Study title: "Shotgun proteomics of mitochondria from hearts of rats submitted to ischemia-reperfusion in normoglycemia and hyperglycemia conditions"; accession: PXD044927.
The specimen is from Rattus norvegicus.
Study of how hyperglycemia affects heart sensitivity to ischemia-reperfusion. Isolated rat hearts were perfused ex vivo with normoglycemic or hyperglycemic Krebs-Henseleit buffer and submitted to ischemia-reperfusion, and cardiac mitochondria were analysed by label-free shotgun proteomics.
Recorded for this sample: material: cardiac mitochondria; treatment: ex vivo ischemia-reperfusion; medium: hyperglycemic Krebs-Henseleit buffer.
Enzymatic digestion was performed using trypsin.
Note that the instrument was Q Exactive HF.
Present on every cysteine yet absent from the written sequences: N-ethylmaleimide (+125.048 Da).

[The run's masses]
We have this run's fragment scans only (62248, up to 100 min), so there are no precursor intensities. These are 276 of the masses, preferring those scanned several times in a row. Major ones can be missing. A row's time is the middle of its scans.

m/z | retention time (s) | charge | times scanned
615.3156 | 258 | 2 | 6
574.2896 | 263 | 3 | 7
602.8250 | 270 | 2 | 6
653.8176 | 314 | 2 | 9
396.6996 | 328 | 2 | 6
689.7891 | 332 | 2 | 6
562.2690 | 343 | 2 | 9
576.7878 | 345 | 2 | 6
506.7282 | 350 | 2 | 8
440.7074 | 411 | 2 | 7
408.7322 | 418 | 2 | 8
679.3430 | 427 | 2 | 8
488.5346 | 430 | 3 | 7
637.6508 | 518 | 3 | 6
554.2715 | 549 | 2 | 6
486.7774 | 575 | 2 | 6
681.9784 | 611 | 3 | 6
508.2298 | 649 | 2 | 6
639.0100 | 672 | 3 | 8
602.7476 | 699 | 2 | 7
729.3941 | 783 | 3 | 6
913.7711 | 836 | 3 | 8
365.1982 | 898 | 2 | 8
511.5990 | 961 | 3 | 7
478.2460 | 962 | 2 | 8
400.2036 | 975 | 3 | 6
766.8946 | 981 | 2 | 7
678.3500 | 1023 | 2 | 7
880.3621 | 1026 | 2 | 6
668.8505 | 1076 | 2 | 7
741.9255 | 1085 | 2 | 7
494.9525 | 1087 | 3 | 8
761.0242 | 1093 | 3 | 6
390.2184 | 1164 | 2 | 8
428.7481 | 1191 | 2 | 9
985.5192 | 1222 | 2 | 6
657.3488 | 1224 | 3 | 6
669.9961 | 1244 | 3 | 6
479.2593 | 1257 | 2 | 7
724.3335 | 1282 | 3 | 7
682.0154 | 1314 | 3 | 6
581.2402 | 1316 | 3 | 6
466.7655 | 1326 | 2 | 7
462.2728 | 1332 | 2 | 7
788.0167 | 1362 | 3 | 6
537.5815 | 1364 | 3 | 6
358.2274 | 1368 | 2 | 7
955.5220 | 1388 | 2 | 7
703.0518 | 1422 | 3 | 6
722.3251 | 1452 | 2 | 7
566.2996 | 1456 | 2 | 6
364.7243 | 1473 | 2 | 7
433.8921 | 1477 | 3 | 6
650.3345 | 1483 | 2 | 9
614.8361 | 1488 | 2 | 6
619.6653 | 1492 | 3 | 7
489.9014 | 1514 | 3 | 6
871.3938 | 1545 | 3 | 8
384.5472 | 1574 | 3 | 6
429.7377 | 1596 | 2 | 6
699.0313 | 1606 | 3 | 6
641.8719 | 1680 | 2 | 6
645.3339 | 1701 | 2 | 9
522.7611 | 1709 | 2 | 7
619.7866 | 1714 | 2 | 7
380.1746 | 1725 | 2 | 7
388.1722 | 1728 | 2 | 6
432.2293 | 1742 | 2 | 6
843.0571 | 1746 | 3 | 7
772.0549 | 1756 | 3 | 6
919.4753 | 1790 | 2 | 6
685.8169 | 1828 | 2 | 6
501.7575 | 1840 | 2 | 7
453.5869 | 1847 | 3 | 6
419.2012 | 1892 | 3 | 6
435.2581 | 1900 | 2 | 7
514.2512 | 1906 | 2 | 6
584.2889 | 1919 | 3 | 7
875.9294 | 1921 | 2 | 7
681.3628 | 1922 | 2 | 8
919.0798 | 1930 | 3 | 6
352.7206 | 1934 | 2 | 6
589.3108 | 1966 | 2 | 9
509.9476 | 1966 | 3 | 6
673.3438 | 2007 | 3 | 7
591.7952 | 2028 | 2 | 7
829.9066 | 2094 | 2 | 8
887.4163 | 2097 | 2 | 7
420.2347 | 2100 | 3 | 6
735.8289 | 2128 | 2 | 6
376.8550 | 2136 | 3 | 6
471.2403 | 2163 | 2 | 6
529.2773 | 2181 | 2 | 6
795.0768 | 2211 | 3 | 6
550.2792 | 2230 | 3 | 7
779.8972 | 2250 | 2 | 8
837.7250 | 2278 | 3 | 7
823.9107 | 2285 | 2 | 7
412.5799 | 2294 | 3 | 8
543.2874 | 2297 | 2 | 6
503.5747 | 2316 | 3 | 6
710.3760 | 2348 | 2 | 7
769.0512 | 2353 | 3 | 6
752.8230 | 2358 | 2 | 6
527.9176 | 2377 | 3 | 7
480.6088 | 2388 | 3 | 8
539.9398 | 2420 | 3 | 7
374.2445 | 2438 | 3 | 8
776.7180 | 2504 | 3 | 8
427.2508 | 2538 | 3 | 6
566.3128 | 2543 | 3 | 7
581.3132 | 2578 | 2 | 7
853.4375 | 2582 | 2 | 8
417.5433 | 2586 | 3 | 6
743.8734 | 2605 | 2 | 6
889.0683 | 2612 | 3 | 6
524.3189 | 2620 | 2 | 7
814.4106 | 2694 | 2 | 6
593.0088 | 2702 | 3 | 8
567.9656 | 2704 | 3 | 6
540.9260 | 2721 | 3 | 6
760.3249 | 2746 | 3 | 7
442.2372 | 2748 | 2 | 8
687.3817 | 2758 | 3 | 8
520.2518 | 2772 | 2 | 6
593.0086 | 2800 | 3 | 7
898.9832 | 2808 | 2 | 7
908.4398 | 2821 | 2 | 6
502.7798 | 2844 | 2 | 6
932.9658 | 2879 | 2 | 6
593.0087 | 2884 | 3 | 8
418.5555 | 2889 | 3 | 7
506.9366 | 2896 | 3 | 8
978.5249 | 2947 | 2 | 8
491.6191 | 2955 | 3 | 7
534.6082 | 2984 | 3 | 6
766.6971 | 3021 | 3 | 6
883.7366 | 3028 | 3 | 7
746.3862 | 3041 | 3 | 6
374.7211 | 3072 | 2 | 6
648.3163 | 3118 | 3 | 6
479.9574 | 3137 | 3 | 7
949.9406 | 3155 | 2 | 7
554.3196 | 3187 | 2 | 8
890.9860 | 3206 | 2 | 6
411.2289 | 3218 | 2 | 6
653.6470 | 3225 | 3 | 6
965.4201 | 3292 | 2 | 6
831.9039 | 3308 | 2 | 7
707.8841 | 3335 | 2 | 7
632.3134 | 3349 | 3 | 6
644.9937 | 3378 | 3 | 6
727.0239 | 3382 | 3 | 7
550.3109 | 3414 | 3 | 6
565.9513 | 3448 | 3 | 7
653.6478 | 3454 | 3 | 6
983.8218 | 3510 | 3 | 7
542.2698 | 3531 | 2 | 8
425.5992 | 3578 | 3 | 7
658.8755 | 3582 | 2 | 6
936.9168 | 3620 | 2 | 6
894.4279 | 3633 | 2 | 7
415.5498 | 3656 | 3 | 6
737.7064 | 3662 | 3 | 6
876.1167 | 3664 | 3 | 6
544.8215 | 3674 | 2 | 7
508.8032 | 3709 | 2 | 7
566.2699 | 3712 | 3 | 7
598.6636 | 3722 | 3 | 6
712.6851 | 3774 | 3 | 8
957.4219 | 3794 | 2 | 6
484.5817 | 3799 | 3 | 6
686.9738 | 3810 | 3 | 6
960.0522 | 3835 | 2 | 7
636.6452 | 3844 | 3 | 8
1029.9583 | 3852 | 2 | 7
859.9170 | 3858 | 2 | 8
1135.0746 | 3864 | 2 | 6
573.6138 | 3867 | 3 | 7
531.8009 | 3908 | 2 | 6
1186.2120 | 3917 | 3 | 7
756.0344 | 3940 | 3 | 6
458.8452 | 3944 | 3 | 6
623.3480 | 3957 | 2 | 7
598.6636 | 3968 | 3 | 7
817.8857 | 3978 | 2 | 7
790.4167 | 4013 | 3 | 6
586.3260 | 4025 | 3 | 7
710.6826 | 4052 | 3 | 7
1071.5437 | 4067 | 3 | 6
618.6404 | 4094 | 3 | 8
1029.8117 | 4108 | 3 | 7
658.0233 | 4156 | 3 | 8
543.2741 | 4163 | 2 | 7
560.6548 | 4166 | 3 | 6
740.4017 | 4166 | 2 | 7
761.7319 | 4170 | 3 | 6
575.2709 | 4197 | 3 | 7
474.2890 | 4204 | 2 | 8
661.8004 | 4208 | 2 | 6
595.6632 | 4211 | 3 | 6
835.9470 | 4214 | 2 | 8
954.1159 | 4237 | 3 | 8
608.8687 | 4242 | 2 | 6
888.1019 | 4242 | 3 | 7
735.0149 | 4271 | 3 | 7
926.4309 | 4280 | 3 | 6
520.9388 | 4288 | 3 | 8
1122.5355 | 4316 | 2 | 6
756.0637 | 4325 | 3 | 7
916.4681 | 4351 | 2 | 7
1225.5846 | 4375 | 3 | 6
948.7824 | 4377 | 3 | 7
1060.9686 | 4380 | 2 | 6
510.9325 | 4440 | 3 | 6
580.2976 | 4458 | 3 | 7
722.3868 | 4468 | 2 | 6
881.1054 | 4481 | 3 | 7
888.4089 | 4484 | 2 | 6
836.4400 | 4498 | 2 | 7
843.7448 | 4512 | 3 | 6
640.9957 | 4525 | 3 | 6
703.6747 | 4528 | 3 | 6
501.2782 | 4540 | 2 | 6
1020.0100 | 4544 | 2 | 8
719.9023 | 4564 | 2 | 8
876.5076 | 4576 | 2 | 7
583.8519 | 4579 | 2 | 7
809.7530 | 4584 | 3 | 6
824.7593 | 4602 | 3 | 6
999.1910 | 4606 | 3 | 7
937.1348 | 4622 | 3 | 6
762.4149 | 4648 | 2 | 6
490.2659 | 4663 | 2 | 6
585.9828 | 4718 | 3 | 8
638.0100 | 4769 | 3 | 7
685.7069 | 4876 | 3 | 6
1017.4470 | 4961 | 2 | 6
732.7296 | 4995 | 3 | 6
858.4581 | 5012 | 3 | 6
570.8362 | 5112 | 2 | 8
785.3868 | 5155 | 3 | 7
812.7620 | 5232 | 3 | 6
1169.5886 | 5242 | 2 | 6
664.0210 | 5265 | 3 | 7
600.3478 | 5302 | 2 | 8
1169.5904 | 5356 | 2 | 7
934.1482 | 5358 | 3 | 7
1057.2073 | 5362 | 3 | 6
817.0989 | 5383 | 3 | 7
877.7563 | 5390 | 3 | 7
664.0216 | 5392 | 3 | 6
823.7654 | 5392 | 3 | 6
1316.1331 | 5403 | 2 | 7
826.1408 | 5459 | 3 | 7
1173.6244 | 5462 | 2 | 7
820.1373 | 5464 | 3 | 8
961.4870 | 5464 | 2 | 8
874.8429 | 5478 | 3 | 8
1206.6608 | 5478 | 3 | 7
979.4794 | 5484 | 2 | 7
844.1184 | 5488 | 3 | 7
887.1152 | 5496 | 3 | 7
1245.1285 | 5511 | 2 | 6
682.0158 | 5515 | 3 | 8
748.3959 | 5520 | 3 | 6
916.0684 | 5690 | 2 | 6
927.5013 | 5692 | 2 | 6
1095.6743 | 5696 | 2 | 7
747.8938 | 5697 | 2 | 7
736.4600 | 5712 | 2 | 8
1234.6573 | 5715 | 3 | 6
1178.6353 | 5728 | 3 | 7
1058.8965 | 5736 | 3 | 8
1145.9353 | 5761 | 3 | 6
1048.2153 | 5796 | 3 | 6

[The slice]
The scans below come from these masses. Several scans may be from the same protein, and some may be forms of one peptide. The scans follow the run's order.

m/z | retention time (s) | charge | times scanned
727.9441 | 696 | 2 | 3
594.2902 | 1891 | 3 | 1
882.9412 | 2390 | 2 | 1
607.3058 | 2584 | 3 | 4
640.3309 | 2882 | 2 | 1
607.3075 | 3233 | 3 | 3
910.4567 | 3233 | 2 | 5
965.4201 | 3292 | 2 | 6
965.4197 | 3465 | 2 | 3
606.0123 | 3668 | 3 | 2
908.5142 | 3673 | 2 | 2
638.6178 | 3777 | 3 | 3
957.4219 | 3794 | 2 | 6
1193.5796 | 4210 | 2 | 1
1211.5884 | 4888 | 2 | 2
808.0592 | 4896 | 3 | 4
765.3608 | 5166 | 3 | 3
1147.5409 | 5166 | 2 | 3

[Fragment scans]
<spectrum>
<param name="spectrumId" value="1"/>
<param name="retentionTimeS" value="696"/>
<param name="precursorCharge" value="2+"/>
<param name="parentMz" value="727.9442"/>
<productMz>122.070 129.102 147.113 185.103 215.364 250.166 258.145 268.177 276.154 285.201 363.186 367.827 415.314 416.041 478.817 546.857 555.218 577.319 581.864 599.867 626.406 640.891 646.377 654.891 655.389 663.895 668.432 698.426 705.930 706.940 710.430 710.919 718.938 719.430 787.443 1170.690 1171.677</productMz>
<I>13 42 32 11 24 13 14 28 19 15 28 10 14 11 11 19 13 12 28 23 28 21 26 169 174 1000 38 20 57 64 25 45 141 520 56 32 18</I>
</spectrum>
Marked peaks: 147.113 [y1]; 276.154 [y2]; 363.186 [y3]; 577.319 [y5]; 787.443 [y7]; 1170.690 [y10]; 663.895 [y11^2]; 285.201 [b2]; 668.432 [b5]; 546.857 [b9^2]; 654.891 [b11^2]; 129.102 [y1-18]; 258.145 [y2-18]; 655.389 [y11-17^2]; 268.177 [b2-17]; 581.864 [b10-17^2]; 646.377 [b11-17^2]; 718.938 [p-18^2]; 719.430 [p-17^2]
Shortlist:
  KRLNRPLTLSEK (confidence 0.99)
From: Aconitate hydratase, mitochondrial (Aco2, Q9ER34)

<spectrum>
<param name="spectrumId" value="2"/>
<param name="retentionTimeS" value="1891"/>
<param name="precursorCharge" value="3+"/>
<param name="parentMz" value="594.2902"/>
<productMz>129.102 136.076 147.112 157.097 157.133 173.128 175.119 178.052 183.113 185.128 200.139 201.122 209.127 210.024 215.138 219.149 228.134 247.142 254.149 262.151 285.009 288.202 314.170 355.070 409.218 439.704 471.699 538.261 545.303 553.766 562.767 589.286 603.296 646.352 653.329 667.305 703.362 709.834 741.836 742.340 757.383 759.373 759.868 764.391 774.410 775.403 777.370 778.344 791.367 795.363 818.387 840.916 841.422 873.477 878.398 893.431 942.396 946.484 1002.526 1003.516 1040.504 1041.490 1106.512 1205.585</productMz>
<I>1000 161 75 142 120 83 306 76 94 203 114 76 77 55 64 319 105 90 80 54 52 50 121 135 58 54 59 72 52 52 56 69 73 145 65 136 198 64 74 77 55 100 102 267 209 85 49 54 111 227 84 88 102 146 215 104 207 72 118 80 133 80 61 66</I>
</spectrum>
Marked peaks: 175.119 [y1]; 288.202 [y2]; 764.391 [y6]; 893.431 [y7]; 1040.504 [y8]; 589.286 [y9^2]; 741.836 [y12^2]; 791.367 [y13^2]; 200.139 [b2]; 709.834 [y12-64^2]; 759.373 [y13-64^2]; 183.113 [b2-17]; 795.363 [b14-17^2]; 136.076 [immonium Y]; 742.340 [y12^2 iso1]; 759.868 [y13-64^2 iso1]
Shortlist:
  AKVAM(ox)SHFEPSEYIR (confidence 0.90)
From: Aconitate hydratase, mitochondrial (Aco2, Q9ER34)
Another precursor seems to contribute: LAEVQTQELR (2+, m/z 593.83): 185.128 [b2]; 314.170 [b3]; 545.303 [y4]; 646.352 [y5]; 774.410 [y6]; 873.477 [y7]

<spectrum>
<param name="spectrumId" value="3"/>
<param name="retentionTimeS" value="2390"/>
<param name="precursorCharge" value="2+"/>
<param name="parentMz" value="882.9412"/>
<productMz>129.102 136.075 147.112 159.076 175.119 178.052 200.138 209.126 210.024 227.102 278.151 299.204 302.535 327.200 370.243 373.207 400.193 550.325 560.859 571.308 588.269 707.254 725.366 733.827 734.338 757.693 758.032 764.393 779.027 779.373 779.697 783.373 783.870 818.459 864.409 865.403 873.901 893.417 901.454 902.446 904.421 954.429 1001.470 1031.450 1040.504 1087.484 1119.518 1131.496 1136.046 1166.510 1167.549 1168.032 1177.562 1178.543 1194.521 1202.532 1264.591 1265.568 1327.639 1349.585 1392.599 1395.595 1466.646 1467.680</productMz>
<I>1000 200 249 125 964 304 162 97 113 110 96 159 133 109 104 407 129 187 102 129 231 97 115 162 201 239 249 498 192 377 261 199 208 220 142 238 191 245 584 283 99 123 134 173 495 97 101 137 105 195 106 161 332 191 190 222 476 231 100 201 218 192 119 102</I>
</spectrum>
Compared with scan 2, the neutral mass is about 15.98 Da lighter. Recurring here: scan 2's b2, y1, y6 and y8. Moved by the same mass, divided by the ion's charge: scan 2's y12^2 to 733.827, y13^2 to 783.373.
Marked peaks: 175.119 [y1]; 764.393 [y6]; 1040.504 [y8]; 1177.562 [y9]; 1264.591 [y10]; 1466.646 [y12]; 733.827 [y12^2]; 783.373 [y13^2]; 200.138 [b2]; 299.204 [b3]; 370.243 [b4]; 725.366 [b7]; 1001.470 [b9]; 1167.549 [b11-18]; 136.075 [immonium Y]; 783.870 [y13^2 iso1]
Shortlist:
  AKVAMSHFEPSEYIR (confidence 0.98)
From: Aconitate hydratase, mitochondrial (Aco2, Q9ER34)

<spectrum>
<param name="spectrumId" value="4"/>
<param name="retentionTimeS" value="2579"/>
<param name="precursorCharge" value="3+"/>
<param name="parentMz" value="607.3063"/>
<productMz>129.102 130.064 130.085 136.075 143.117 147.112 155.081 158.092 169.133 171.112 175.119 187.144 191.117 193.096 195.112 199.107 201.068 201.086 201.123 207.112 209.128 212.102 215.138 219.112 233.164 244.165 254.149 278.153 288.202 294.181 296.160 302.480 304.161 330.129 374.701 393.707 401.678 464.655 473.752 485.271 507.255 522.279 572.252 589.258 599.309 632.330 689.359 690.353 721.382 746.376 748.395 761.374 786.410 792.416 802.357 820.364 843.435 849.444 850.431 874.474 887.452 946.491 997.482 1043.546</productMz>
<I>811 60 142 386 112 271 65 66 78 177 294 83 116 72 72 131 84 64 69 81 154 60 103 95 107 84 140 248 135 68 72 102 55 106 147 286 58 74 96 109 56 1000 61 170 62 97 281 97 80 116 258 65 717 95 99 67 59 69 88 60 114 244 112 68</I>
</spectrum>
Marked peaks: 175.119 [y1]; 288.202 [y2]; 632.330 [y5]; 689.359 [y6]; 786.410 [y7]; 393.707 [y7^2]; 887.452 [y8]; 572.252 [b4]; 820.364 [b6]; 158.092 [y1-17]; 802.357 [b6-18]; 401.678 [b6-18^2]; 201.068 [a1]
Shortlist:
  CKSQFTITPGSEQIR (confidence 0.99)
From: Aconitate hydratase, mitochondrial (Aco2, Q9ER34)

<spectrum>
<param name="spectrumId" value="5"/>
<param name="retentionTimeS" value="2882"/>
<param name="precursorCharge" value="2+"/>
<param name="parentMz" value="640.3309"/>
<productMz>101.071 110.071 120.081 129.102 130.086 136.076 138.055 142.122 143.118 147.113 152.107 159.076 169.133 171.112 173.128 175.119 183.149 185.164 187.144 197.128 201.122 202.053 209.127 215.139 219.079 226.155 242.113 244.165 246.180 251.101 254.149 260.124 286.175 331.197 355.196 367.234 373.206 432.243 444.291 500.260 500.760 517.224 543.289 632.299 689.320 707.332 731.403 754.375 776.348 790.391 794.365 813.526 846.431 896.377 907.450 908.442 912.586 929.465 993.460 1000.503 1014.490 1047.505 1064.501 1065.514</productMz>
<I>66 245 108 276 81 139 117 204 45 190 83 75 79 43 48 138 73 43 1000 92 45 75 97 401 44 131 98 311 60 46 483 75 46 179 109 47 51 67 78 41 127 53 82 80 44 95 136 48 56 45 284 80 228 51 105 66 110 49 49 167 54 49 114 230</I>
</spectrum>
Marked peaks: 147.113 [y1]; 244.165 [y2]; 331.197 [y3]; 432.243 [y4]; 707.332 [y6]; 794.365 [y7]; 907.450 [y8]; 1065.514 [y10]; 215.139 [b2]; 373.206 [b4]; 129.102 [y1-18]; 130.086 [y1-17]; 226.155 [y2-18]; 632.299 [y5-18]; 689.320 [y6-18]; 776.348 [y7-18]; 1047.505 [y10-18]; 197.128 [b2-18]; 254.149 [b3-18]; 355.196 [b4-18]; 187.144 [a2]; 159.076 [int TG]; 173.128 [int LS-28]; 201.122 [int LS]; 242.113 [int TGT-18]; 260.124 [int TGT]
Shortlist:
  LTGTLSGW(diox)TSPK (confidence 0.90)
From: Aconitate hydratase, mitochondrial (Aco2, Q9ER34)

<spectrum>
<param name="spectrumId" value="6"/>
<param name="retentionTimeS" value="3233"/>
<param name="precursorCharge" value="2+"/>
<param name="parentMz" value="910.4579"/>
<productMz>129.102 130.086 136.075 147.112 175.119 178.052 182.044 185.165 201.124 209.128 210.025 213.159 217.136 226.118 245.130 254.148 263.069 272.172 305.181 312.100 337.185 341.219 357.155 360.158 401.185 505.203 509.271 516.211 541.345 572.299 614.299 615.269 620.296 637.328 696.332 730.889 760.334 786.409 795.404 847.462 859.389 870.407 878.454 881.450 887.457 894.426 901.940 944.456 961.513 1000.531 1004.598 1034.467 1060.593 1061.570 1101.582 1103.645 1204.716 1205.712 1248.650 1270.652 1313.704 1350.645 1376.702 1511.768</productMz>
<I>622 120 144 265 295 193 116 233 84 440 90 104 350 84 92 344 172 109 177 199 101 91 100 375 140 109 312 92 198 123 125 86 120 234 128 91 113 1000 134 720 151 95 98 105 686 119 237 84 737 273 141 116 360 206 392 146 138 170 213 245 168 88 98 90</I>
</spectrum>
The same neutral mass as scan 4, in a different charge state, but 11 min later. Shared peaks include scan 4's y1, y7 and y8.
Marked peaks: 175.119 [y1]; 786.409 [y7]; 887.457 [y8]; 1000.531 [y9]; 1101.582 [y10]; 1248.650 [y11]; 1376.702 [y12]; 357.155 [b2]; 901.940 [p-17^2]
Shortlist:
  CKSQFTITPGSEQIR (confidence 0.95)
From: Aconitate hydratase, mitochondrial (Aco2, Q9ER34)

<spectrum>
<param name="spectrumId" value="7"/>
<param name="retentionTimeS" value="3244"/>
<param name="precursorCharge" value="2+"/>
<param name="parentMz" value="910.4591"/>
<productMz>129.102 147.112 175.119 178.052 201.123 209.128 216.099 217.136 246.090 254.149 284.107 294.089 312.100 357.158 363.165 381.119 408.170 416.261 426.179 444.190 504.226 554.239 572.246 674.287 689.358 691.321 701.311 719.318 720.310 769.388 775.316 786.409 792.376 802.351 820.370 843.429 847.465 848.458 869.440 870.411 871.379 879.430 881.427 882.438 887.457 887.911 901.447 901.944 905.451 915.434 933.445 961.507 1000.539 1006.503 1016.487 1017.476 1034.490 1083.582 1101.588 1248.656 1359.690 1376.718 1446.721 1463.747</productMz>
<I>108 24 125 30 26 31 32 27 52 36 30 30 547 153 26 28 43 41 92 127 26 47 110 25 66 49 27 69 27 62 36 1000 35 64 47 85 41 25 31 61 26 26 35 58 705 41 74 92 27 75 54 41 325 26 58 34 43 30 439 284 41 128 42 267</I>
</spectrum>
Same precursor as scan 6 and at about the same time. Recurring here: scan 6's b2, y1, y7, y8, y9, y10, y11 and y12.
Marked peaks: 175.119 [y1]; 416.261 [y3]; 689.358 [y6]; 786.409 [y7]; 887.457 [y8]; 1000.539 [y9]; 1101.588 [y10]; 1248.656 [y11]; 1376.718 [y12]; 1463.747 [y13]; 357.158 [b2]; 444.190 [b3]; 572.246 [b4]; 719.318 [b5]; 820.370 [b6]; 933.445 [b7]; 1034.490 [b8]; 769.388 [y7-17]; 869.440 [y8-18]; 1083.582 [y10-18]; 1359.690 [y12-17]; 1446.721 [y13-17]; 426.179 [b3-18]; 554.239 [b4-18]; 701.311 [b5-18]; 802.351 [b6-18]; 915.434 [b7-18]; 1016.487 [b8-18]; 1017.476 [b8-17]; 691.321 [a5]; 905.451 [a7]; 1006.503 [a8]; 901.447 [p-18^2]; 901.944 [p-17^2]; 216.099 [int SQ]; 363.165 [int SQF]
Shortlist:
  CKSQFTITPGSEQIR (confidence 0.90)
From: Aconitate hydratase, mitochondrial (Aco2, Q9ER34)

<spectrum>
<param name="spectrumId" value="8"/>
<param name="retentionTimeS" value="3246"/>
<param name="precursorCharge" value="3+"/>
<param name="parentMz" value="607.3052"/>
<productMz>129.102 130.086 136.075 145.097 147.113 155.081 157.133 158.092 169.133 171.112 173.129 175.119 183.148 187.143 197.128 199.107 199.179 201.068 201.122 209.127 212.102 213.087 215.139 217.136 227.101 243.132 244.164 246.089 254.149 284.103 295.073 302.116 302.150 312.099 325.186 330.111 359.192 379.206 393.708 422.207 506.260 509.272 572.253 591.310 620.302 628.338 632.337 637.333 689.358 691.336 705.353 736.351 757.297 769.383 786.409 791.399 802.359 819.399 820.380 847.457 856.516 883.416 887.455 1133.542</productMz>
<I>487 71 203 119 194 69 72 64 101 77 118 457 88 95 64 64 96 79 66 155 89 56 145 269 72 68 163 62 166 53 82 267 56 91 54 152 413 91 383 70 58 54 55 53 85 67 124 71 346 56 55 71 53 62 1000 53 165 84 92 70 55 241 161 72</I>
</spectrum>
Same precursor as scan 4, but 11 min later. The peaks in common include that scan's b4, y1, y5, y6, y7, y7^2 and y8.
Marked peaks: 175.119 [y1]; 632.337 [y5]; 689.358 [y6]; 786.409 [y7]; 393.708 [y7^2]; 887.455 [y8]; 572.253 [b4]; 158.092 [y1-17]; 769.383 [y7-17]; 802.359 [b6-18]; 201.068 [a1]
Shortlist:
  CKSQFTITPGSEQIR (confidence 0.99)
From: Aconitate hydratase, mitochondrial (Aco2, Q9ER34)

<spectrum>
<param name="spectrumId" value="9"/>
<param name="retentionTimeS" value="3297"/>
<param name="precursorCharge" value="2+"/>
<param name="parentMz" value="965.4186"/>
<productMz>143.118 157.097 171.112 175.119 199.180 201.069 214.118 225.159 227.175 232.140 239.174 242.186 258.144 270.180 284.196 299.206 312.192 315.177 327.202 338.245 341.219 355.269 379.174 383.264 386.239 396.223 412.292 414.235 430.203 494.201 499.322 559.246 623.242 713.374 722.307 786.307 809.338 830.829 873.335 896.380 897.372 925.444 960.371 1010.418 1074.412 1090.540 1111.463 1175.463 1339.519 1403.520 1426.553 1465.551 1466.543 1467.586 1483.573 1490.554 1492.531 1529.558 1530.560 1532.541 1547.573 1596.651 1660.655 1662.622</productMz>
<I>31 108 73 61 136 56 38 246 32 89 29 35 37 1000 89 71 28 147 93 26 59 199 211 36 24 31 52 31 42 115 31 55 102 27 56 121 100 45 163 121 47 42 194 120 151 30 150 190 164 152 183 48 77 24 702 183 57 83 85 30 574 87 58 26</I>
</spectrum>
Marked peaks: 175.119 [y1]; 232.140 [y2]; 379.174 [y3]; 494.201 [y4]; 623.242 [y5]; 786.307 [y6]; 873.335 [y7]; 960.371 [y8]; 1074.412 [y9]; 1175.463 [y10]; 1403.520 [y11]; 1490.554 [y12]; 1547.573 [y13]; 1660.655 [y14]; 830.829 [y14^2]; 157.097 [b2]; 270.180 [b3]; 383.264 [b4]; 315.177 [y3-64]; 430.203 [y4-64]; 559.246 [y5-64]; 722.307 [y6-64]; 809.338 [y7-64]; 1010.418 [y9-64]; 1111.463 [y10-64]; 1339.519 [y11-64]; 1426.553 [y12-64]; 1483.573 [y13-64]; 1529.558 [y13-18]; 1596.651 [y14-64]; 242.186 [a3]; 355.269 [a4]; 143.118 [int GL-28]; 171.112 [int GL]; 199.180 [int LI-28]; 227.175 [int LI]; 258.144 [int IGS]; 284.196 [int GLI]; 341.219 [int GLIG]; 1530.560 [y13-18 iso1]
Shortlist:
  VGLIGSCTNSSYEDM(ox)GR (confidence 0.99)
From: Aconitate hydratase, mitochondrial (Aco2, Q9ER34)

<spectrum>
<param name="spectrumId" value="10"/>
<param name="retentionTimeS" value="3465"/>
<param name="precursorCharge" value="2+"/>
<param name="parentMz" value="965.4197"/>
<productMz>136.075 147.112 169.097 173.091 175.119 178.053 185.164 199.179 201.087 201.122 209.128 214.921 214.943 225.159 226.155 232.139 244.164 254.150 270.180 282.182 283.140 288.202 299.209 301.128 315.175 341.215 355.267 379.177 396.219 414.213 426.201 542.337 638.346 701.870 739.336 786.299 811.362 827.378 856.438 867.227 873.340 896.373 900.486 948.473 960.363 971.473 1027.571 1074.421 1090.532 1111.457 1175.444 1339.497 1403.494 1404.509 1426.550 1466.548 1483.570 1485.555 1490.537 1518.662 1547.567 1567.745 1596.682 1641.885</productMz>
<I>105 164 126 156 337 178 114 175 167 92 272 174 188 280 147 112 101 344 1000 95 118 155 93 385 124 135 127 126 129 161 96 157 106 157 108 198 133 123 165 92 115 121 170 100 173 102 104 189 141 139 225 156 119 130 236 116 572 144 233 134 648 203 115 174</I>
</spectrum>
The same precursor as scan 9, but 3 min later. Shared peaks include that scan's y6, y7, y8, y9, y10, y11, y12 and y13.
Marked peaks: 175.119 [y1]; 232.139 [y2]; 379.177 [y3]; 786.299 [y6]; 873.340 [y7]; 960.363 [y8]; 1074.421 [y9]; 1175.444 [y10]; 1403.494 [y11]; 1490.537 [y12]; 1547.567 [y13]; 270.180 [b3]; 856.438 [b8]; 315.175 [y3-64]; 896.373 [y8-64]; 1111.457 [y10-64]; 1426.550 [y12-64]; 1483.570 [y13-64]; 341.215 [int GLIG]; 136.075 [immonium Y]; 1404.509 [y11 iso1]
Shortlist:
  VGLIGSCTNSSYEDM(ox)GR (confidence 0.99)
From: Aconitate hydratase, mitochondrial (Aco2, Q9ER34)

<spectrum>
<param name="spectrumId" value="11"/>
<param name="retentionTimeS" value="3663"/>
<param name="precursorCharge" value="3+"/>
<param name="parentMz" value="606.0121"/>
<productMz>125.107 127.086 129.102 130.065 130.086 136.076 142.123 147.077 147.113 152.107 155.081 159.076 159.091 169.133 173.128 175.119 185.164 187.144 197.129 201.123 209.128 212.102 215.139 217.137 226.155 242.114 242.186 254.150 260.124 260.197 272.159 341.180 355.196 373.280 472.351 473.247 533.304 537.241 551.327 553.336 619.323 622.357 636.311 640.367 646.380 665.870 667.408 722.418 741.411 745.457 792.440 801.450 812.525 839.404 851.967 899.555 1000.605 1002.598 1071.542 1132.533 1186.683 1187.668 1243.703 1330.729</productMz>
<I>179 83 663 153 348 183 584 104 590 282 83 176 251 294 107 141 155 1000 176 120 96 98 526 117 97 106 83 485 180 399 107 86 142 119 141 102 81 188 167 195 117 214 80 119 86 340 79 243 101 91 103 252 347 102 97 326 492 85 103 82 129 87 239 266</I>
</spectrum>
Compared with scan 5, the neutral mass is about 536.37 Da heavier. The peaks in common include scan 5's b2 and y1. Moved by the same mass: that scan's y6 to 1243.703 (y11 here), y7 to 1330.729 (y12 here).
Marked peaks: 147.113 [y1]; 260.197 [y2]; 373.280 [y3]; 187.144 [y3^2]; 472.351 [y4]; 812.525 [y7]; 899.555 [y8]; 1000.605 [y9]; 1186.683 [y10]; 1243.703 [y11]; 622.357 [y11^2]; 1330.729 [y12]; 665.870 [y12^2]; 722.418 [y13^2]; 801.450 [y15^2]; 851.967 [y16^2]; 215.139 [b2]; 272.159 [b3]; 129.102 [y1-18]; 130.086 [y1-17]; 242.186 [y2-18]; 792.440 [y15-18^2]; 197.129 [b2-18]; 254.150 [b3-18]; 355.196 [b4-18]; 159.076 [int TG]; 173.128 [int LS-28]; 201.123 [int LS]; 226.155 [int PK]; 242.114 [int TGT-18]; 260.124 [int TGT]; 341.180 [int PKD]; 553.336 [int PKDVI]; 159.091 [immonium W]
Shortlist:
  LTGTLSGWTSPKDVILK (confidence 0.99)
From: Aconitate hydratase, mitochondrial (Aco2, Q9ER34)

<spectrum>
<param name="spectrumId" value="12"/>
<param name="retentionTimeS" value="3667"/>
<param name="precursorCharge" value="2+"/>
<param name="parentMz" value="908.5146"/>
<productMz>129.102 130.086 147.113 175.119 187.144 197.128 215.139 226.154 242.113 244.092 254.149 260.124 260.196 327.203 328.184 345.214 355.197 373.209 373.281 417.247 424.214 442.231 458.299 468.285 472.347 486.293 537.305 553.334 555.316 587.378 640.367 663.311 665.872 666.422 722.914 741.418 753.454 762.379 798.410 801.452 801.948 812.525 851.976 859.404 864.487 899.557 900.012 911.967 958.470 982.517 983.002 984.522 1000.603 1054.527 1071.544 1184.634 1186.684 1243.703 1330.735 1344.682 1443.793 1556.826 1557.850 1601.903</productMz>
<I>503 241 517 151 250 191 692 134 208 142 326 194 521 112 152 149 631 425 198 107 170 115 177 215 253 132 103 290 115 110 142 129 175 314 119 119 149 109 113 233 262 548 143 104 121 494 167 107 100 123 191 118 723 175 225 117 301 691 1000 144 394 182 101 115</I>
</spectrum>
The same neutral mass as scan 11, at another charge and at about the same time. Recurring here: that scan's y8, y9, y10, y11, y12, y12^2, y15^2 and y16^2.
Marked peaks: 147.113 [y1]; 260.196 [y2]; 373.281 [y3]; 472.347 [y4]; 587.378 [y5]; 812.525 [y7]; 899.557 [y8]; 1000.603 [y9]; 1186.684 [y10]; 1243.703 [y11]; 1330.735 [y12]; 665.872 [y12^2]; 1601.903 [y15]; 801.452 [y15^2]; 851.976 [y16^2]; 215.139 [b2]; 373.209 [b4]; 486.293 [b5]; 1344.682 [b13]; 1556.826 [b15]; 129.102 [y1-18]; 130.086 [y1-17]; 197.128 [b2-18]; 254.149 [b3-18]; 355.197 [b4-18]; 468.285 [b5-18]; 555.316 [b6-18]; 798.410 [b8-18]; 187.144 [a2]; 345.214 [a4]; 458.299 [a5]; 226.154 [int PK]; 242.113 [int TGT-18]; 260.124 [int TGT]; 328.184 [int DVI]; 553.334 [int PKDVI]; 666.422 [int PKDVIL]; 801.948 [y15^2 iso1]
Shortlist:
  LTGTLSGWTSPKDVILK (confidence 0.99)
From: Aconitate hydratase, mitochondrial (Aco2, Q9ER34)

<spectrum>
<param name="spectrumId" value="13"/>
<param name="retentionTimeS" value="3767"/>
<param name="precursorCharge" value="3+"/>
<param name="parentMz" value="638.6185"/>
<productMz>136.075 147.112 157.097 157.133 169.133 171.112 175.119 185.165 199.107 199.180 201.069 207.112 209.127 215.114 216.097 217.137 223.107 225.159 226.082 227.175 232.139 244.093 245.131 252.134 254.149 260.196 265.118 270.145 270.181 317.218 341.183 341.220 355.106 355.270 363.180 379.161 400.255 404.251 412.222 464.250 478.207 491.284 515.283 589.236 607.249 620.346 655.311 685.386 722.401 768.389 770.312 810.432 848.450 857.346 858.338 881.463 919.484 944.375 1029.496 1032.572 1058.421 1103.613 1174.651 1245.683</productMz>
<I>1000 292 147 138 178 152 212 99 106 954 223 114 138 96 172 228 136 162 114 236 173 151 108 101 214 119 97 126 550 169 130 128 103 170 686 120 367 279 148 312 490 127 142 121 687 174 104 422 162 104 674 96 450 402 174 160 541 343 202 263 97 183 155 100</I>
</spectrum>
Against scan 9, the neutral mass is about 15.99 Da lighter. Shared peaks include scan 9's b2, b3, y1 and y2. Shifted by that mass: scan 9's y3 to 363.180, y4 to 478.207, y5 to 607.249, y6 to 770.312, y7 to 857.346.
Marked peaks: 175.119 [y1]; 232.139 [y2]; 363.180 [y3]; 478.207 [y4]; 607.249 [y5]; 770.312 [y6]; 857.346 [y7]; 944.375 [y8]; 1058.421 [y9]; 157.097 [b2]; 270.181 [b3]; 215.114 [y2-17]; 589.236 [y5-18]; 341.220 [int GLIG]; 136.075 [immonium Y]
Shortlist:
  VGLIGSCTNSSYEDMGR (confidence 0.99)
From: Aconitate hydratase, mitochondrial (Aco2, Q9ER34)

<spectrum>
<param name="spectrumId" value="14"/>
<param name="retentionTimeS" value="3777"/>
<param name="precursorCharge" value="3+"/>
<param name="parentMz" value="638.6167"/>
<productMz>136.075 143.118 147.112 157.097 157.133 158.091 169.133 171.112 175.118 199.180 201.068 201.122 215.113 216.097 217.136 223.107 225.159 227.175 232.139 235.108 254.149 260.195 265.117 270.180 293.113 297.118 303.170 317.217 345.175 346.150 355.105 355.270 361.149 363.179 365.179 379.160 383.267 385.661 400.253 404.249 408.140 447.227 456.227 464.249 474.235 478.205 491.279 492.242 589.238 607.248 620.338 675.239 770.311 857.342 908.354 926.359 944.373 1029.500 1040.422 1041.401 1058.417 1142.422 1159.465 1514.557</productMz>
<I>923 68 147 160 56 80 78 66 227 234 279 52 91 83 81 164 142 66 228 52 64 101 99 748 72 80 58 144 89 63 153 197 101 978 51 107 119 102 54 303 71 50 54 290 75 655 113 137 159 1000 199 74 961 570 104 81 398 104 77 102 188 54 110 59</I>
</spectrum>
The same precursor as scan 13 and at about the same time. Recurring here: scan 13's y2, y3, y4, y5, y6, y7, y8 and y9.
Marked peaks: 175.118 [y1]; 232.139 [y2]; 363.179 [y3]; 478.205 [y4]; 607.248 [y5]; 770.311 [y6]; 385.661 [y6^2]; 857.342 [y7]; 944.373 [y8]; 1058.417 [y9]; 1159.465 [y10]; 157.097 [b2]; 270.180 [b3]; 383.267 [b4]; 158.091 [y1-17]; 215.113 [y2-17]; 346.150 [y3-17]; 589.238 [y5-18]; 926.359 [y8-18]; 1514.557 [y13-17]; 355.270 [a4]; 143.118 [int GL-28]; 171.112 [int GL]; 199.180 [int LI-28]; 216.097 [int TN]; 227.175 [int LI]; 265.117 [int YE-28]; 293.113 [int YE]; 408.140 [int YED]; 136.075 [immonium Y]
Shortlist:
  VGLIGSCTNSSYEDMGR (confidence 0.99)
From: Aconitate hydratase, mitochondrial (Aco2, Q9ER34)

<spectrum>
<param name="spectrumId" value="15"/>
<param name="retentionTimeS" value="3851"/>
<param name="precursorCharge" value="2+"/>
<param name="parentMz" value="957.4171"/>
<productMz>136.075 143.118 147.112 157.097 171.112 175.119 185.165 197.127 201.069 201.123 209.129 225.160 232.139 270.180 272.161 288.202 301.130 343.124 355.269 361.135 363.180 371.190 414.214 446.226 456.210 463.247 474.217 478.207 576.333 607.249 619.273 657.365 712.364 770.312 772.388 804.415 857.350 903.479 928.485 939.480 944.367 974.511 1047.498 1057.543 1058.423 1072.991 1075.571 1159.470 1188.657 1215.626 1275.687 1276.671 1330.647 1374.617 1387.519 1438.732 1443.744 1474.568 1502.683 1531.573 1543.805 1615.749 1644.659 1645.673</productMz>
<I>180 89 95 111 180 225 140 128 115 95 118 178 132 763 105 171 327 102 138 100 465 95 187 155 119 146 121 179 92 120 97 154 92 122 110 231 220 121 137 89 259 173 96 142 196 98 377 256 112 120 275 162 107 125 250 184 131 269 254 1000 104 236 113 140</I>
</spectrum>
The same neutral mass as scan 14, at another charge. The peaks in common include that scan's y3, y4, y5, y6, y7, y8, y9 and y10.
Marked peaks: 175.119 [y1]; 232.139 [y2]; 363.180 [y3]; 478.207 [y4]; 607.249 [y5]; 770.312 [y6]; 857.350 [y7]; 944.367 [y8]; 1058.423 [y9]; 1159.470 [y10]; 1387.519 [y11]; 1474.568 [y12]; 1531.573 [y13]; 1644.659 [y14]; 157.097 [b2]; 270.180 [b3]; 143.118 [int GL-28]; 171.112 [int GL]; 136.075 [immonium Y]; 1645.673 [y14 iso1]
Shortlist:
  VGLIGSCTNSSYEDMGR (confidence 0.90)
From: Aconitate hydratase, mitochondrial (Aco2, Q9ER34)

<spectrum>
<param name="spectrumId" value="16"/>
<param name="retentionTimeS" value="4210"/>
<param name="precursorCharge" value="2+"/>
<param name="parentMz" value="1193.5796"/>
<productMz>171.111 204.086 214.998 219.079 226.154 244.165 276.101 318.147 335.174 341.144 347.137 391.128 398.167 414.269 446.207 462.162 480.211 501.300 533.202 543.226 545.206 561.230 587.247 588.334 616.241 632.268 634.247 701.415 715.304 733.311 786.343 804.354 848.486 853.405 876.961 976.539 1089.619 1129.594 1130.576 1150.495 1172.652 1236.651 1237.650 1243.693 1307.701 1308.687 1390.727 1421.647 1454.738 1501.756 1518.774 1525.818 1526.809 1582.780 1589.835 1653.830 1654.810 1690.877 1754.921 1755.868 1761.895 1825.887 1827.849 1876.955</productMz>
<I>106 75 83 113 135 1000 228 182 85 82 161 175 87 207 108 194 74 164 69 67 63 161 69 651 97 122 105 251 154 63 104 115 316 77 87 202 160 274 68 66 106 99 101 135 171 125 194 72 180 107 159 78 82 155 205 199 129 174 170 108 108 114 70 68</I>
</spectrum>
Marked peaks: 244.165 [y2]; 414.269 [y4]; 501.300 [y5]; 588.334 [y6]; 701.415 [y7]; 848.486 [y8]; 976.539 [y9]; 1089.619 [y10]; 1454.738 [y13]; 1582.780 [y14]; 1653.830 [y15]; 1825.887 [y17]; 171.111 [b2]; 318.147 [b3]; 446.207 [b4]; 561.230 [b5]; 632.268 [b6]; 733.311 [b7]; 804.354 [b8]; 226.154 [y2-18]; 543.226 [b5-18]; 715.304 [b7-18]; 786.343 [b8-18]; 219.079 [int AM(ox)]; 276.101 [int M(ox)Q]; 347.137 [int AM(ox)Q]; 391.128 [int M(ox)QD]; 462.162 [int AM(ox)QD]
Shortlist:
  VAM(ox)QDATAQMAM(diox)LQFISSGLPK (confidence 0.55)
  VAM(ox)QDATAQM(diox)AMLQFISSGLPK (confidence 0.30)
From: Aconitate hydratase, mitochondrial (Aco2, Q9ER34)

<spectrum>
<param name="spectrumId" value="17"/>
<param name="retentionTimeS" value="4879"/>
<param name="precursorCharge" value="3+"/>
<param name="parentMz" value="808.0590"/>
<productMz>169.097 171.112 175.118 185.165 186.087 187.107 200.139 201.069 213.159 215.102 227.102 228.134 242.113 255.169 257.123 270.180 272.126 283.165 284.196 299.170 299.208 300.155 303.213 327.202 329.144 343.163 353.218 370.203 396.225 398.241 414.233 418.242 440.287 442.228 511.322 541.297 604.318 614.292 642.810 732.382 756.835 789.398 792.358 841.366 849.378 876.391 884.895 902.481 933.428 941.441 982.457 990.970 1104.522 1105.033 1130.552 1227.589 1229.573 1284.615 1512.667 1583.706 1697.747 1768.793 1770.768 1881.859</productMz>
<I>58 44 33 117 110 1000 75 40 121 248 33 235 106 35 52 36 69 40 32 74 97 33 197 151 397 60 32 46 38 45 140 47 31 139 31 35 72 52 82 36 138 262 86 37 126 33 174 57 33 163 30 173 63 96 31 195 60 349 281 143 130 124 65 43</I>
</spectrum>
Marked peaks: 303.213 [y2]; 418.242 [y3]; 604.318 [y4]; 732.382 [y5]; 789.398 [y6]; 902.481 [y7]; 1227.589 [y9]; 1284.615 [y10]; 642.810 [y10^2]; 1512.667 [y11]; 756.835 [y11^2]; 1583.706 [y12]; 792.358 [y12^2]; 1697.747 [y13]; 849.378 [y13^2]; 1768.793 [y14]; 884.895 [y14^2]; 1881.859 [y15]; 941.441 [y15^2]; 990.970 [y16^2]; 215.102 [b2]; 272.126 [b3]; 329.144 [b4]; 442.228 [b5]; 541.297 [b6]; 876.391 [y14-17^2]; 982.457 [y16-17^2]; 187.107 [a2]; 414.233 [a5]; 171.112 [int GI]; 185.165 [int IV-28]; 186.087 [int AN]; 213.159 [int IV]; 228.134 [int GGI]; 257.123 [int ANA]; 270.180 [int GIV]; 284.196 [int VLA]; 299.170 [int LAN]; 327.202 [int VGGI]; 398.241 [int VLAN]
Shortlist:
  DVGGIVLANACGPCIGQWDRK (confidence 0.99)
From: Aconitate hydratase, mitochondrial (Aco2, Q9ER34)

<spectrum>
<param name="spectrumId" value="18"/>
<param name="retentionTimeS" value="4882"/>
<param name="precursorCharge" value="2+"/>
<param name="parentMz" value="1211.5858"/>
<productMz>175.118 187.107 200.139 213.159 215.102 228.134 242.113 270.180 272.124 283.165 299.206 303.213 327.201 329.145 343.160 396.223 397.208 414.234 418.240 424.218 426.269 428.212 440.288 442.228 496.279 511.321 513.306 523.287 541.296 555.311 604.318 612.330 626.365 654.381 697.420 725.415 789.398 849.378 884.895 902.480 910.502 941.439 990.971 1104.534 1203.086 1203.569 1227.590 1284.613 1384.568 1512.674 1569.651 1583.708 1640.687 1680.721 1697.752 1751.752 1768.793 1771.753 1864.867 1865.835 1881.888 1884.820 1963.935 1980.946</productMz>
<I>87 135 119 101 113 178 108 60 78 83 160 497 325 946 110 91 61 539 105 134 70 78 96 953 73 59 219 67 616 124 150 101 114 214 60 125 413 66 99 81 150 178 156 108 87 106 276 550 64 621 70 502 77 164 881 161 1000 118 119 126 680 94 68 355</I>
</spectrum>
Same neutral mass as scan 17, at another charge and at about the same time. Shared peaks include scan 17's y11, y12, y13, y13^2, y14, y14^2, y15^2 and y16^2.
Marked peaks: 303.213 [y2]; 418.240 [y3]; 604.318 [y4]; 789.398 [y6]; 902.480 [y7]; 1227.590 [y9]; 1284.613 [y10]; 1512.674 [y11]; 1583.708 [y12]; 1697.752 [y13]; 849.378 [y13^2]; 1768.793 [y14]; 884.895 [y14^2]; 941.439 [y15^2]; 1980.946 [y16]; 990.971 [y16^2]; 1104.534 [y19^2]; 215.102 [b2]; 272.124 [b3]; 329.145 [b4]; 442.228 [b5]; 541.296 [b6]; 654.381 [b7]; 725.415 [b8]; 910.502 [b10]; 1680.721 [y13-17]; 1751.752 [y14-17]; 424.218 [b5-18]; 523.287 [b6-18]; 187.107 [a2]; 414.234 [a5]; 697.420 [a8]; 213.159 [int IV]; 228.134 [int GGI]; 270.180 [int GIV]; 327.201 [int VGGI]
Shortlist:
  DVGGIVLANACGPCIGQWDRK (confidence 0.99)
From: Aconitate hydratase, mitochondrial (Aco2, Q9ER34)

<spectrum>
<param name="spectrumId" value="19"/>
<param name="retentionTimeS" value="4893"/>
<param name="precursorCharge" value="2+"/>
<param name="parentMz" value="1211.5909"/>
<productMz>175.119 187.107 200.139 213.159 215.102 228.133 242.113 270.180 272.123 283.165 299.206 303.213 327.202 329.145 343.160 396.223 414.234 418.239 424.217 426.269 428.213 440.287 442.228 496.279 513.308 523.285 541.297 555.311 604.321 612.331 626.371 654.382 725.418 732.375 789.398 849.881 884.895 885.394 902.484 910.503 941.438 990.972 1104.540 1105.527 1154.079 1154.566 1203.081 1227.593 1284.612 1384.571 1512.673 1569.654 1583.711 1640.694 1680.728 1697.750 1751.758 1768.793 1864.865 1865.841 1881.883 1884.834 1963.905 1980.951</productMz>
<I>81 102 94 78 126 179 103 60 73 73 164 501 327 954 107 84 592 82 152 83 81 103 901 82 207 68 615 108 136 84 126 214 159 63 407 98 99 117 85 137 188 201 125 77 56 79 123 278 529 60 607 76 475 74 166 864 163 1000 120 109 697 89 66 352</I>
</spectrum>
The same precursor as scan 18 and at about the same time. Recurring here: that scan's y12, y13, y14, y14^2, y15^2, y16, y16^2 and y19^2.
Marked peaks: 303.213 [y2]; 418.239 [y3]; 604.321 [y4]; 732.375 [y5]; 789.398 [y6]; 902.484 [y7]; 1227.593 [y9]; 1284.612 [y10]; 1512.673 [y11]; 1583.711 [y12]; 1697.750 [y13]; 1768.793 [y14]; 884.895 [y14^2]; 1881.883 [y15]; 941.438 [y15^2]; 1980.951 [y16]; 990.972 [y16^2]; 1104.540 [y19^2]; 1154.079 [y20^2]; 215.102 [b2]; 272.123 [b3]; 329.145 [b4]; 442.228 [b5]; 541.297 [b6]; 654.382 [b7]; 725.418 [b8]; 910.503 [b10]; 1680.728 [y13-17]; 1751.758 [y14-17]; 1963.905 [y16-17]; 424.217 [b5-18]; 523.285 [b6-18]; 187.107 [a2]; 414.234 [a5]; 1203.081 [p-17^2]; 213.159 [int IV]; 228.133 [int GGI]; 270.180 [int GIV]; 327.202 [int VGGI]; 885.394 [y14^2 iso1]
Shortlist:
  DVGGIVLANACGPCIGQWDRK (confidence 0.99)
From: Aconitate hydratase, mitochondrial (Aco2, Q9ER34)

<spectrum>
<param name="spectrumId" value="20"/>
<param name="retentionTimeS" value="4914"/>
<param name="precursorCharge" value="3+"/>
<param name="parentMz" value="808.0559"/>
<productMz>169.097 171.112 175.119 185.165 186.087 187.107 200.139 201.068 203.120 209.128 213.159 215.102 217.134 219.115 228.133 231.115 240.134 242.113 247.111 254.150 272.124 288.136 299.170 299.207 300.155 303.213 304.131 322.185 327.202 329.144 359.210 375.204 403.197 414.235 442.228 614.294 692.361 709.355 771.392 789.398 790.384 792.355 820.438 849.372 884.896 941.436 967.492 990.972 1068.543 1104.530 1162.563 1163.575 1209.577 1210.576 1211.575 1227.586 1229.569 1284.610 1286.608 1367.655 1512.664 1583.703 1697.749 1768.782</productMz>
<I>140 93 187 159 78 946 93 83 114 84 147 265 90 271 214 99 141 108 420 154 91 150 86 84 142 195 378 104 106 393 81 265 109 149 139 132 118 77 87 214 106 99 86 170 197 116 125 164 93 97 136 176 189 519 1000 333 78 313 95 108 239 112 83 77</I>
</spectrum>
Same precursor as scan 17. The peaks in common include scan 17's y12, y12^2, y13, y13^2, y14, y14^2, y15^2 and y16^2.
Marked peaks: 303.213 [y2]; 789.398 [y6]; 1227.586 [y9]; 614.294 [y9^2]; 1284.610 [y10]; 1512.664 [y11]; 1583.703 [y12]; 792.355 [y12^2]; 1697.749 [y13]; 849.372 [y13^2]; 1768.782 [y14]; 884.896 [y14^2]; 941.436 [y15^2]; 990.972 [y16^2]; 1104.530 [y19^2]; 215.102 [b2]; 272.124 [b3]; 329.144 [b4]; 442.228 [b5]; 771.392 [y6-18]; 1209.577 [y9-18]; 187.107 [a2]; 414.235 [a5]; 1211.575 [p^2]; 171.112 [int GI]; 185.165 [int IV-28]; 186.087 [int AN]; 213.159 [int IV]; 228.133 [int GGI]; 299.170 [int LAN]; 327.202 [int VGGI]
Shortlist:
  DVGGIVLANACGPCIGQWDRK (confidence 0.99)
From: Aconitate hydratase, mitochondrial (Aco2, Q9ER34)

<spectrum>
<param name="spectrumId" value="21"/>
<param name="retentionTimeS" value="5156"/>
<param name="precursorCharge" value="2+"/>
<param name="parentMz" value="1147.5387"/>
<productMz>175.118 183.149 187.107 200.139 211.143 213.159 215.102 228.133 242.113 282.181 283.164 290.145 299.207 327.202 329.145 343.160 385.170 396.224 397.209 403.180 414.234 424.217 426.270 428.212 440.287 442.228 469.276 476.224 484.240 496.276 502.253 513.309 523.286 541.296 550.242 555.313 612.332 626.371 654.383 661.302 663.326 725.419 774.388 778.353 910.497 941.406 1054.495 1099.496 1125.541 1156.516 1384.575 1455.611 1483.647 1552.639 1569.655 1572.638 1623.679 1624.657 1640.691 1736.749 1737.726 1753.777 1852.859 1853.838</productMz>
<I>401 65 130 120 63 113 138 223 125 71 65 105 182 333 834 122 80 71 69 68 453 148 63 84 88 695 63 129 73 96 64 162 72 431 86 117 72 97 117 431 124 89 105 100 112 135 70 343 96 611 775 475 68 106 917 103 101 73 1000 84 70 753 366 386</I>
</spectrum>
Against scan 20, the neutral mass is about 128.08 Da lighter. The peaks in common include scan 20's b2, b4 and b5. Shifted by that mass: scan 20's y6 to 661.302 (y5 here), y9 to 1099.496 (y8 here), y10 to 1156.516 (y9 here), y11 to 1384.575 (y10 here), y12 to 1455.611 (y11 here).
Marked peaks: 175.118 [y1]; 290.145 [y2]; 476.224 [y3]; 661.302 [y5]; 774.388 [y6]; 1099.496 [y8]; 1156.516 [y9]; 1384.575 [y10]; 1455.611 [y11]; 1569.655 [y12]; 1640.691 [y13]; 1753.777 [y14]; 1852.859 [y15]; 215.102 [b2]; 329.145 [b4]; 442.228 [b5]; 541.296 [b6]; 654.383 [b7]; 725.419 [b8]; 910.497 [b10]; 1552.639 [y12-17]; 1736.749 [y14-17]; 424.217 [b5-18]; 523.286 [b6-18]; 187.107 [a2]; 414.234 [a5]; 213.159 [int IV]; 228.133 [int GGI]; 327.202 [int VGGI]
Shortlist:
  DVGGIVLANACGPCIGQWDR (confidence 0.99)
From: Aconitate hydratase, mitochondrial (Aco2, Q9ER34)

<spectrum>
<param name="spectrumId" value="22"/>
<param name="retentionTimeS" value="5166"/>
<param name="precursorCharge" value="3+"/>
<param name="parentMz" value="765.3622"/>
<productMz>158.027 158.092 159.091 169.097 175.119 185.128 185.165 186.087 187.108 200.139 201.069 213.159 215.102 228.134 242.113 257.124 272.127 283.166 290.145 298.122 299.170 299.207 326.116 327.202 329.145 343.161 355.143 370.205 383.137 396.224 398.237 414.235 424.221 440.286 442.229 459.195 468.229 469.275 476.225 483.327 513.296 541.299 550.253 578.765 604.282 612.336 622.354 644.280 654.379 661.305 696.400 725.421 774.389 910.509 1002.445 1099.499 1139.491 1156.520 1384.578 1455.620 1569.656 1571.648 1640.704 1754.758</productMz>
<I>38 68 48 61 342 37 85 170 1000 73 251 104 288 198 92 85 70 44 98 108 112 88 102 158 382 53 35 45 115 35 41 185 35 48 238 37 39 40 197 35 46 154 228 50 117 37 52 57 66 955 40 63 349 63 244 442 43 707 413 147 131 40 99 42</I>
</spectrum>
Same neutral mass as scan 21, in a different charge state and at about the same time. The peaks in common include scan 21's y5, y6, y8, y9, y10, y11, y12 and y13.
Marked peaks: 175.119 [y1]; 290.145 [y2]; 476.225 [y3]; 604.282 [y4]; 661.305 [y5]; 774.389 [y6]; 1002.445 [y7]; 1099.499 [y8]; 550.253 [y8^2]; 1156.520 [y9]; 578.765 [y9^2]; 1384.578 [y10]; 1455.620 [y11]; 1569.656 [y12]; 1640.704 [y13]; 215.102 [b2]; 272.127 [b3]; 329.145 [b4]; 442.229 [b5]; 541.299 [b6]; 654.379 [b7]; 725.421 [b8]; 158.092 [y1-17]; 459.195 [y3-17]; 644.280 [y5-17]; 1139.491 [y9-17]; 424.221 [b5-18]; 187.108 [a2]; 414.235 [a5]; 185.128 [int LA]; 185.165 [int IV-28]; 186.087 [int AN]; 213.159 [int IV]; 228.134 [int GGI]; 257.124 [int ANA]; 298.122 [int PC-28]; 299.170 [int LAN]; 326.116 [int PC]; 327.202 [int VGGI]; 383.137 [int CGP]; 398.237 [int VLAN]; 159.091 [immonium W]
Shortlist:
  DVGGIVLANACGPCIGQWDR (confidence 0.99)
From: Aconitate hydratase, mitochondrial (Aco2, Q9ER34)

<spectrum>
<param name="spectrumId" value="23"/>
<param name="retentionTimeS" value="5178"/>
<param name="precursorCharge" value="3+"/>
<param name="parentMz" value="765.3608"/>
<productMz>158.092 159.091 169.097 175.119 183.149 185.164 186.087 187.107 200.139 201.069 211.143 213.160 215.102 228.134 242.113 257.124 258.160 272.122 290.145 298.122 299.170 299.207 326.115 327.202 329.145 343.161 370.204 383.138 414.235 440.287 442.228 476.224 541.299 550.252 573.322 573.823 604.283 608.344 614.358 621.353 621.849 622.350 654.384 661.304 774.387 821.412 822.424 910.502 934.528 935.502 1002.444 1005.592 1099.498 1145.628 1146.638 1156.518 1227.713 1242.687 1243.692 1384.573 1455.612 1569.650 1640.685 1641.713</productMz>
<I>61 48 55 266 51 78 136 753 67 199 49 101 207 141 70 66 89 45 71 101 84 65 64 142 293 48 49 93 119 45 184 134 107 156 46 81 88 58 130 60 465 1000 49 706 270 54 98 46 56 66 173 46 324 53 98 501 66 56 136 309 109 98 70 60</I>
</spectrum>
The same neutral mass as scan 21, in a different charge state and at about the same time. Shared peaks include scan 21's y5, y6, y8, y9, y10, y11, y12 and y13.
Marked peaks: 175.119 [y1]; 290.145 [y2]; 476.224 [y3]; 604.283 [y4]; 661.304 [y5]; 774.387 [y6]; 1002.444 [y7]; 1099.498 [y8]; 550.252 [y8^2]; 1156.518 [y9]; 1384.573 [y10]; 1455.612 [y11]; 1569.650 [y12]; 1640.685 [y13]; 215.102 [b2]; 272.122 [b3]; 329.145 [b4]; 442.228 [b5]; 541.299 [b6]; 654.384 [b7]; 910.502 [b10]; 158.092 [y1-17]; 187.107 [a2]; 414.235 [a5]; 185.164 [int IV-28]; 186.087 [int AN]; 213.160 [int IV]; 228.134 [int GGI]; 257.124 [int ANA]; 298.122 [int PC-28]; 299.170 [int LAN]; 326.115 [int PC]; 327.202 [int VGGI]; 383.138 [int CGP]; 159.091 [immonium W]
Shortlist:
  DVGGIVLANACGPCIGQWDR (confidence 0.99)
From: Aconitate hydratase, mitochondrial (Aco2, Q9ER34)

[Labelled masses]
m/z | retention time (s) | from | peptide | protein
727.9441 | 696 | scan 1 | KRLNRPLTLSEK | Aco2
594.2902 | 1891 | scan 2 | AKVAM(ox)SHFEPSEYIR | Aco2
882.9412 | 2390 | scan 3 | AKVAMSHFEPSEYIR | Aco2
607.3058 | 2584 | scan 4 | CKSQFTITPGSEQIR | Aco2
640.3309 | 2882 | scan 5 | LTGTLSGW(diox)TSPK | Aco2
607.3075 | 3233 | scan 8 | CKSQFTITPGSEQIR | Aco2
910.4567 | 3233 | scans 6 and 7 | CKSQFTITPGSEQIR | Aco2
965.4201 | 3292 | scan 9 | VGLIGSCTNSSYEDM(ox)GR | Aco2
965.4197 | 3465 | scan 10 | VGLIGSCTNSSYEDM(ox)GR | Aco2
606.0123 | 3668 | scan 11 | LTGTLSGWTSPKDVILK | Aco2
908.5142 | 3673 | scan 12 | LTGTLSGWTSPKDVILK | Aco2
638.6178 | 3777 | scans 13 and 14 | VGLIGSCTNSSYEDMGR | Aco2
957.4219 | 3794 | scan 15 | VGLIGSCTNSSYEDMGR | Aco2
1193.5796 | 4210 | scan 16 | VAM(ox)QDATAQMAM(diox)LQFISSGLPK (site uncertain) | Aco2
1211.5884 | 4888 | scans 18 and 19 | DVGGIVLANACGPCIGQWDRK | Aco2
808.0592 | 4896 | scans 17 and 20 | DVGGIVLANACGPCIGQWDRK | Aco2
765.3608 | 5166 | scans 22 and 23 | DVGGIVLANACGPCIGQWDR | Aco2
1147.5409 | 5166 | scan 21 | DVGGIVLANACGPCIGQWDR | Aco2

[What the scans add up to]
- Scans 1, 2, 3, 4, 5, 6, 7, 8, 9, 10, 11, 12, 13, 14, 15, 16, 17, 18, 19, 20, 21, 22 and 23: 9 peptides of Aconitate hydratase, mitochondrial (Aco2, Q9ER34). These scans cover residues 30-44, 57-68, 96-117, 234-250, 379-395, 410-424 and 438-458 of its 780 residues.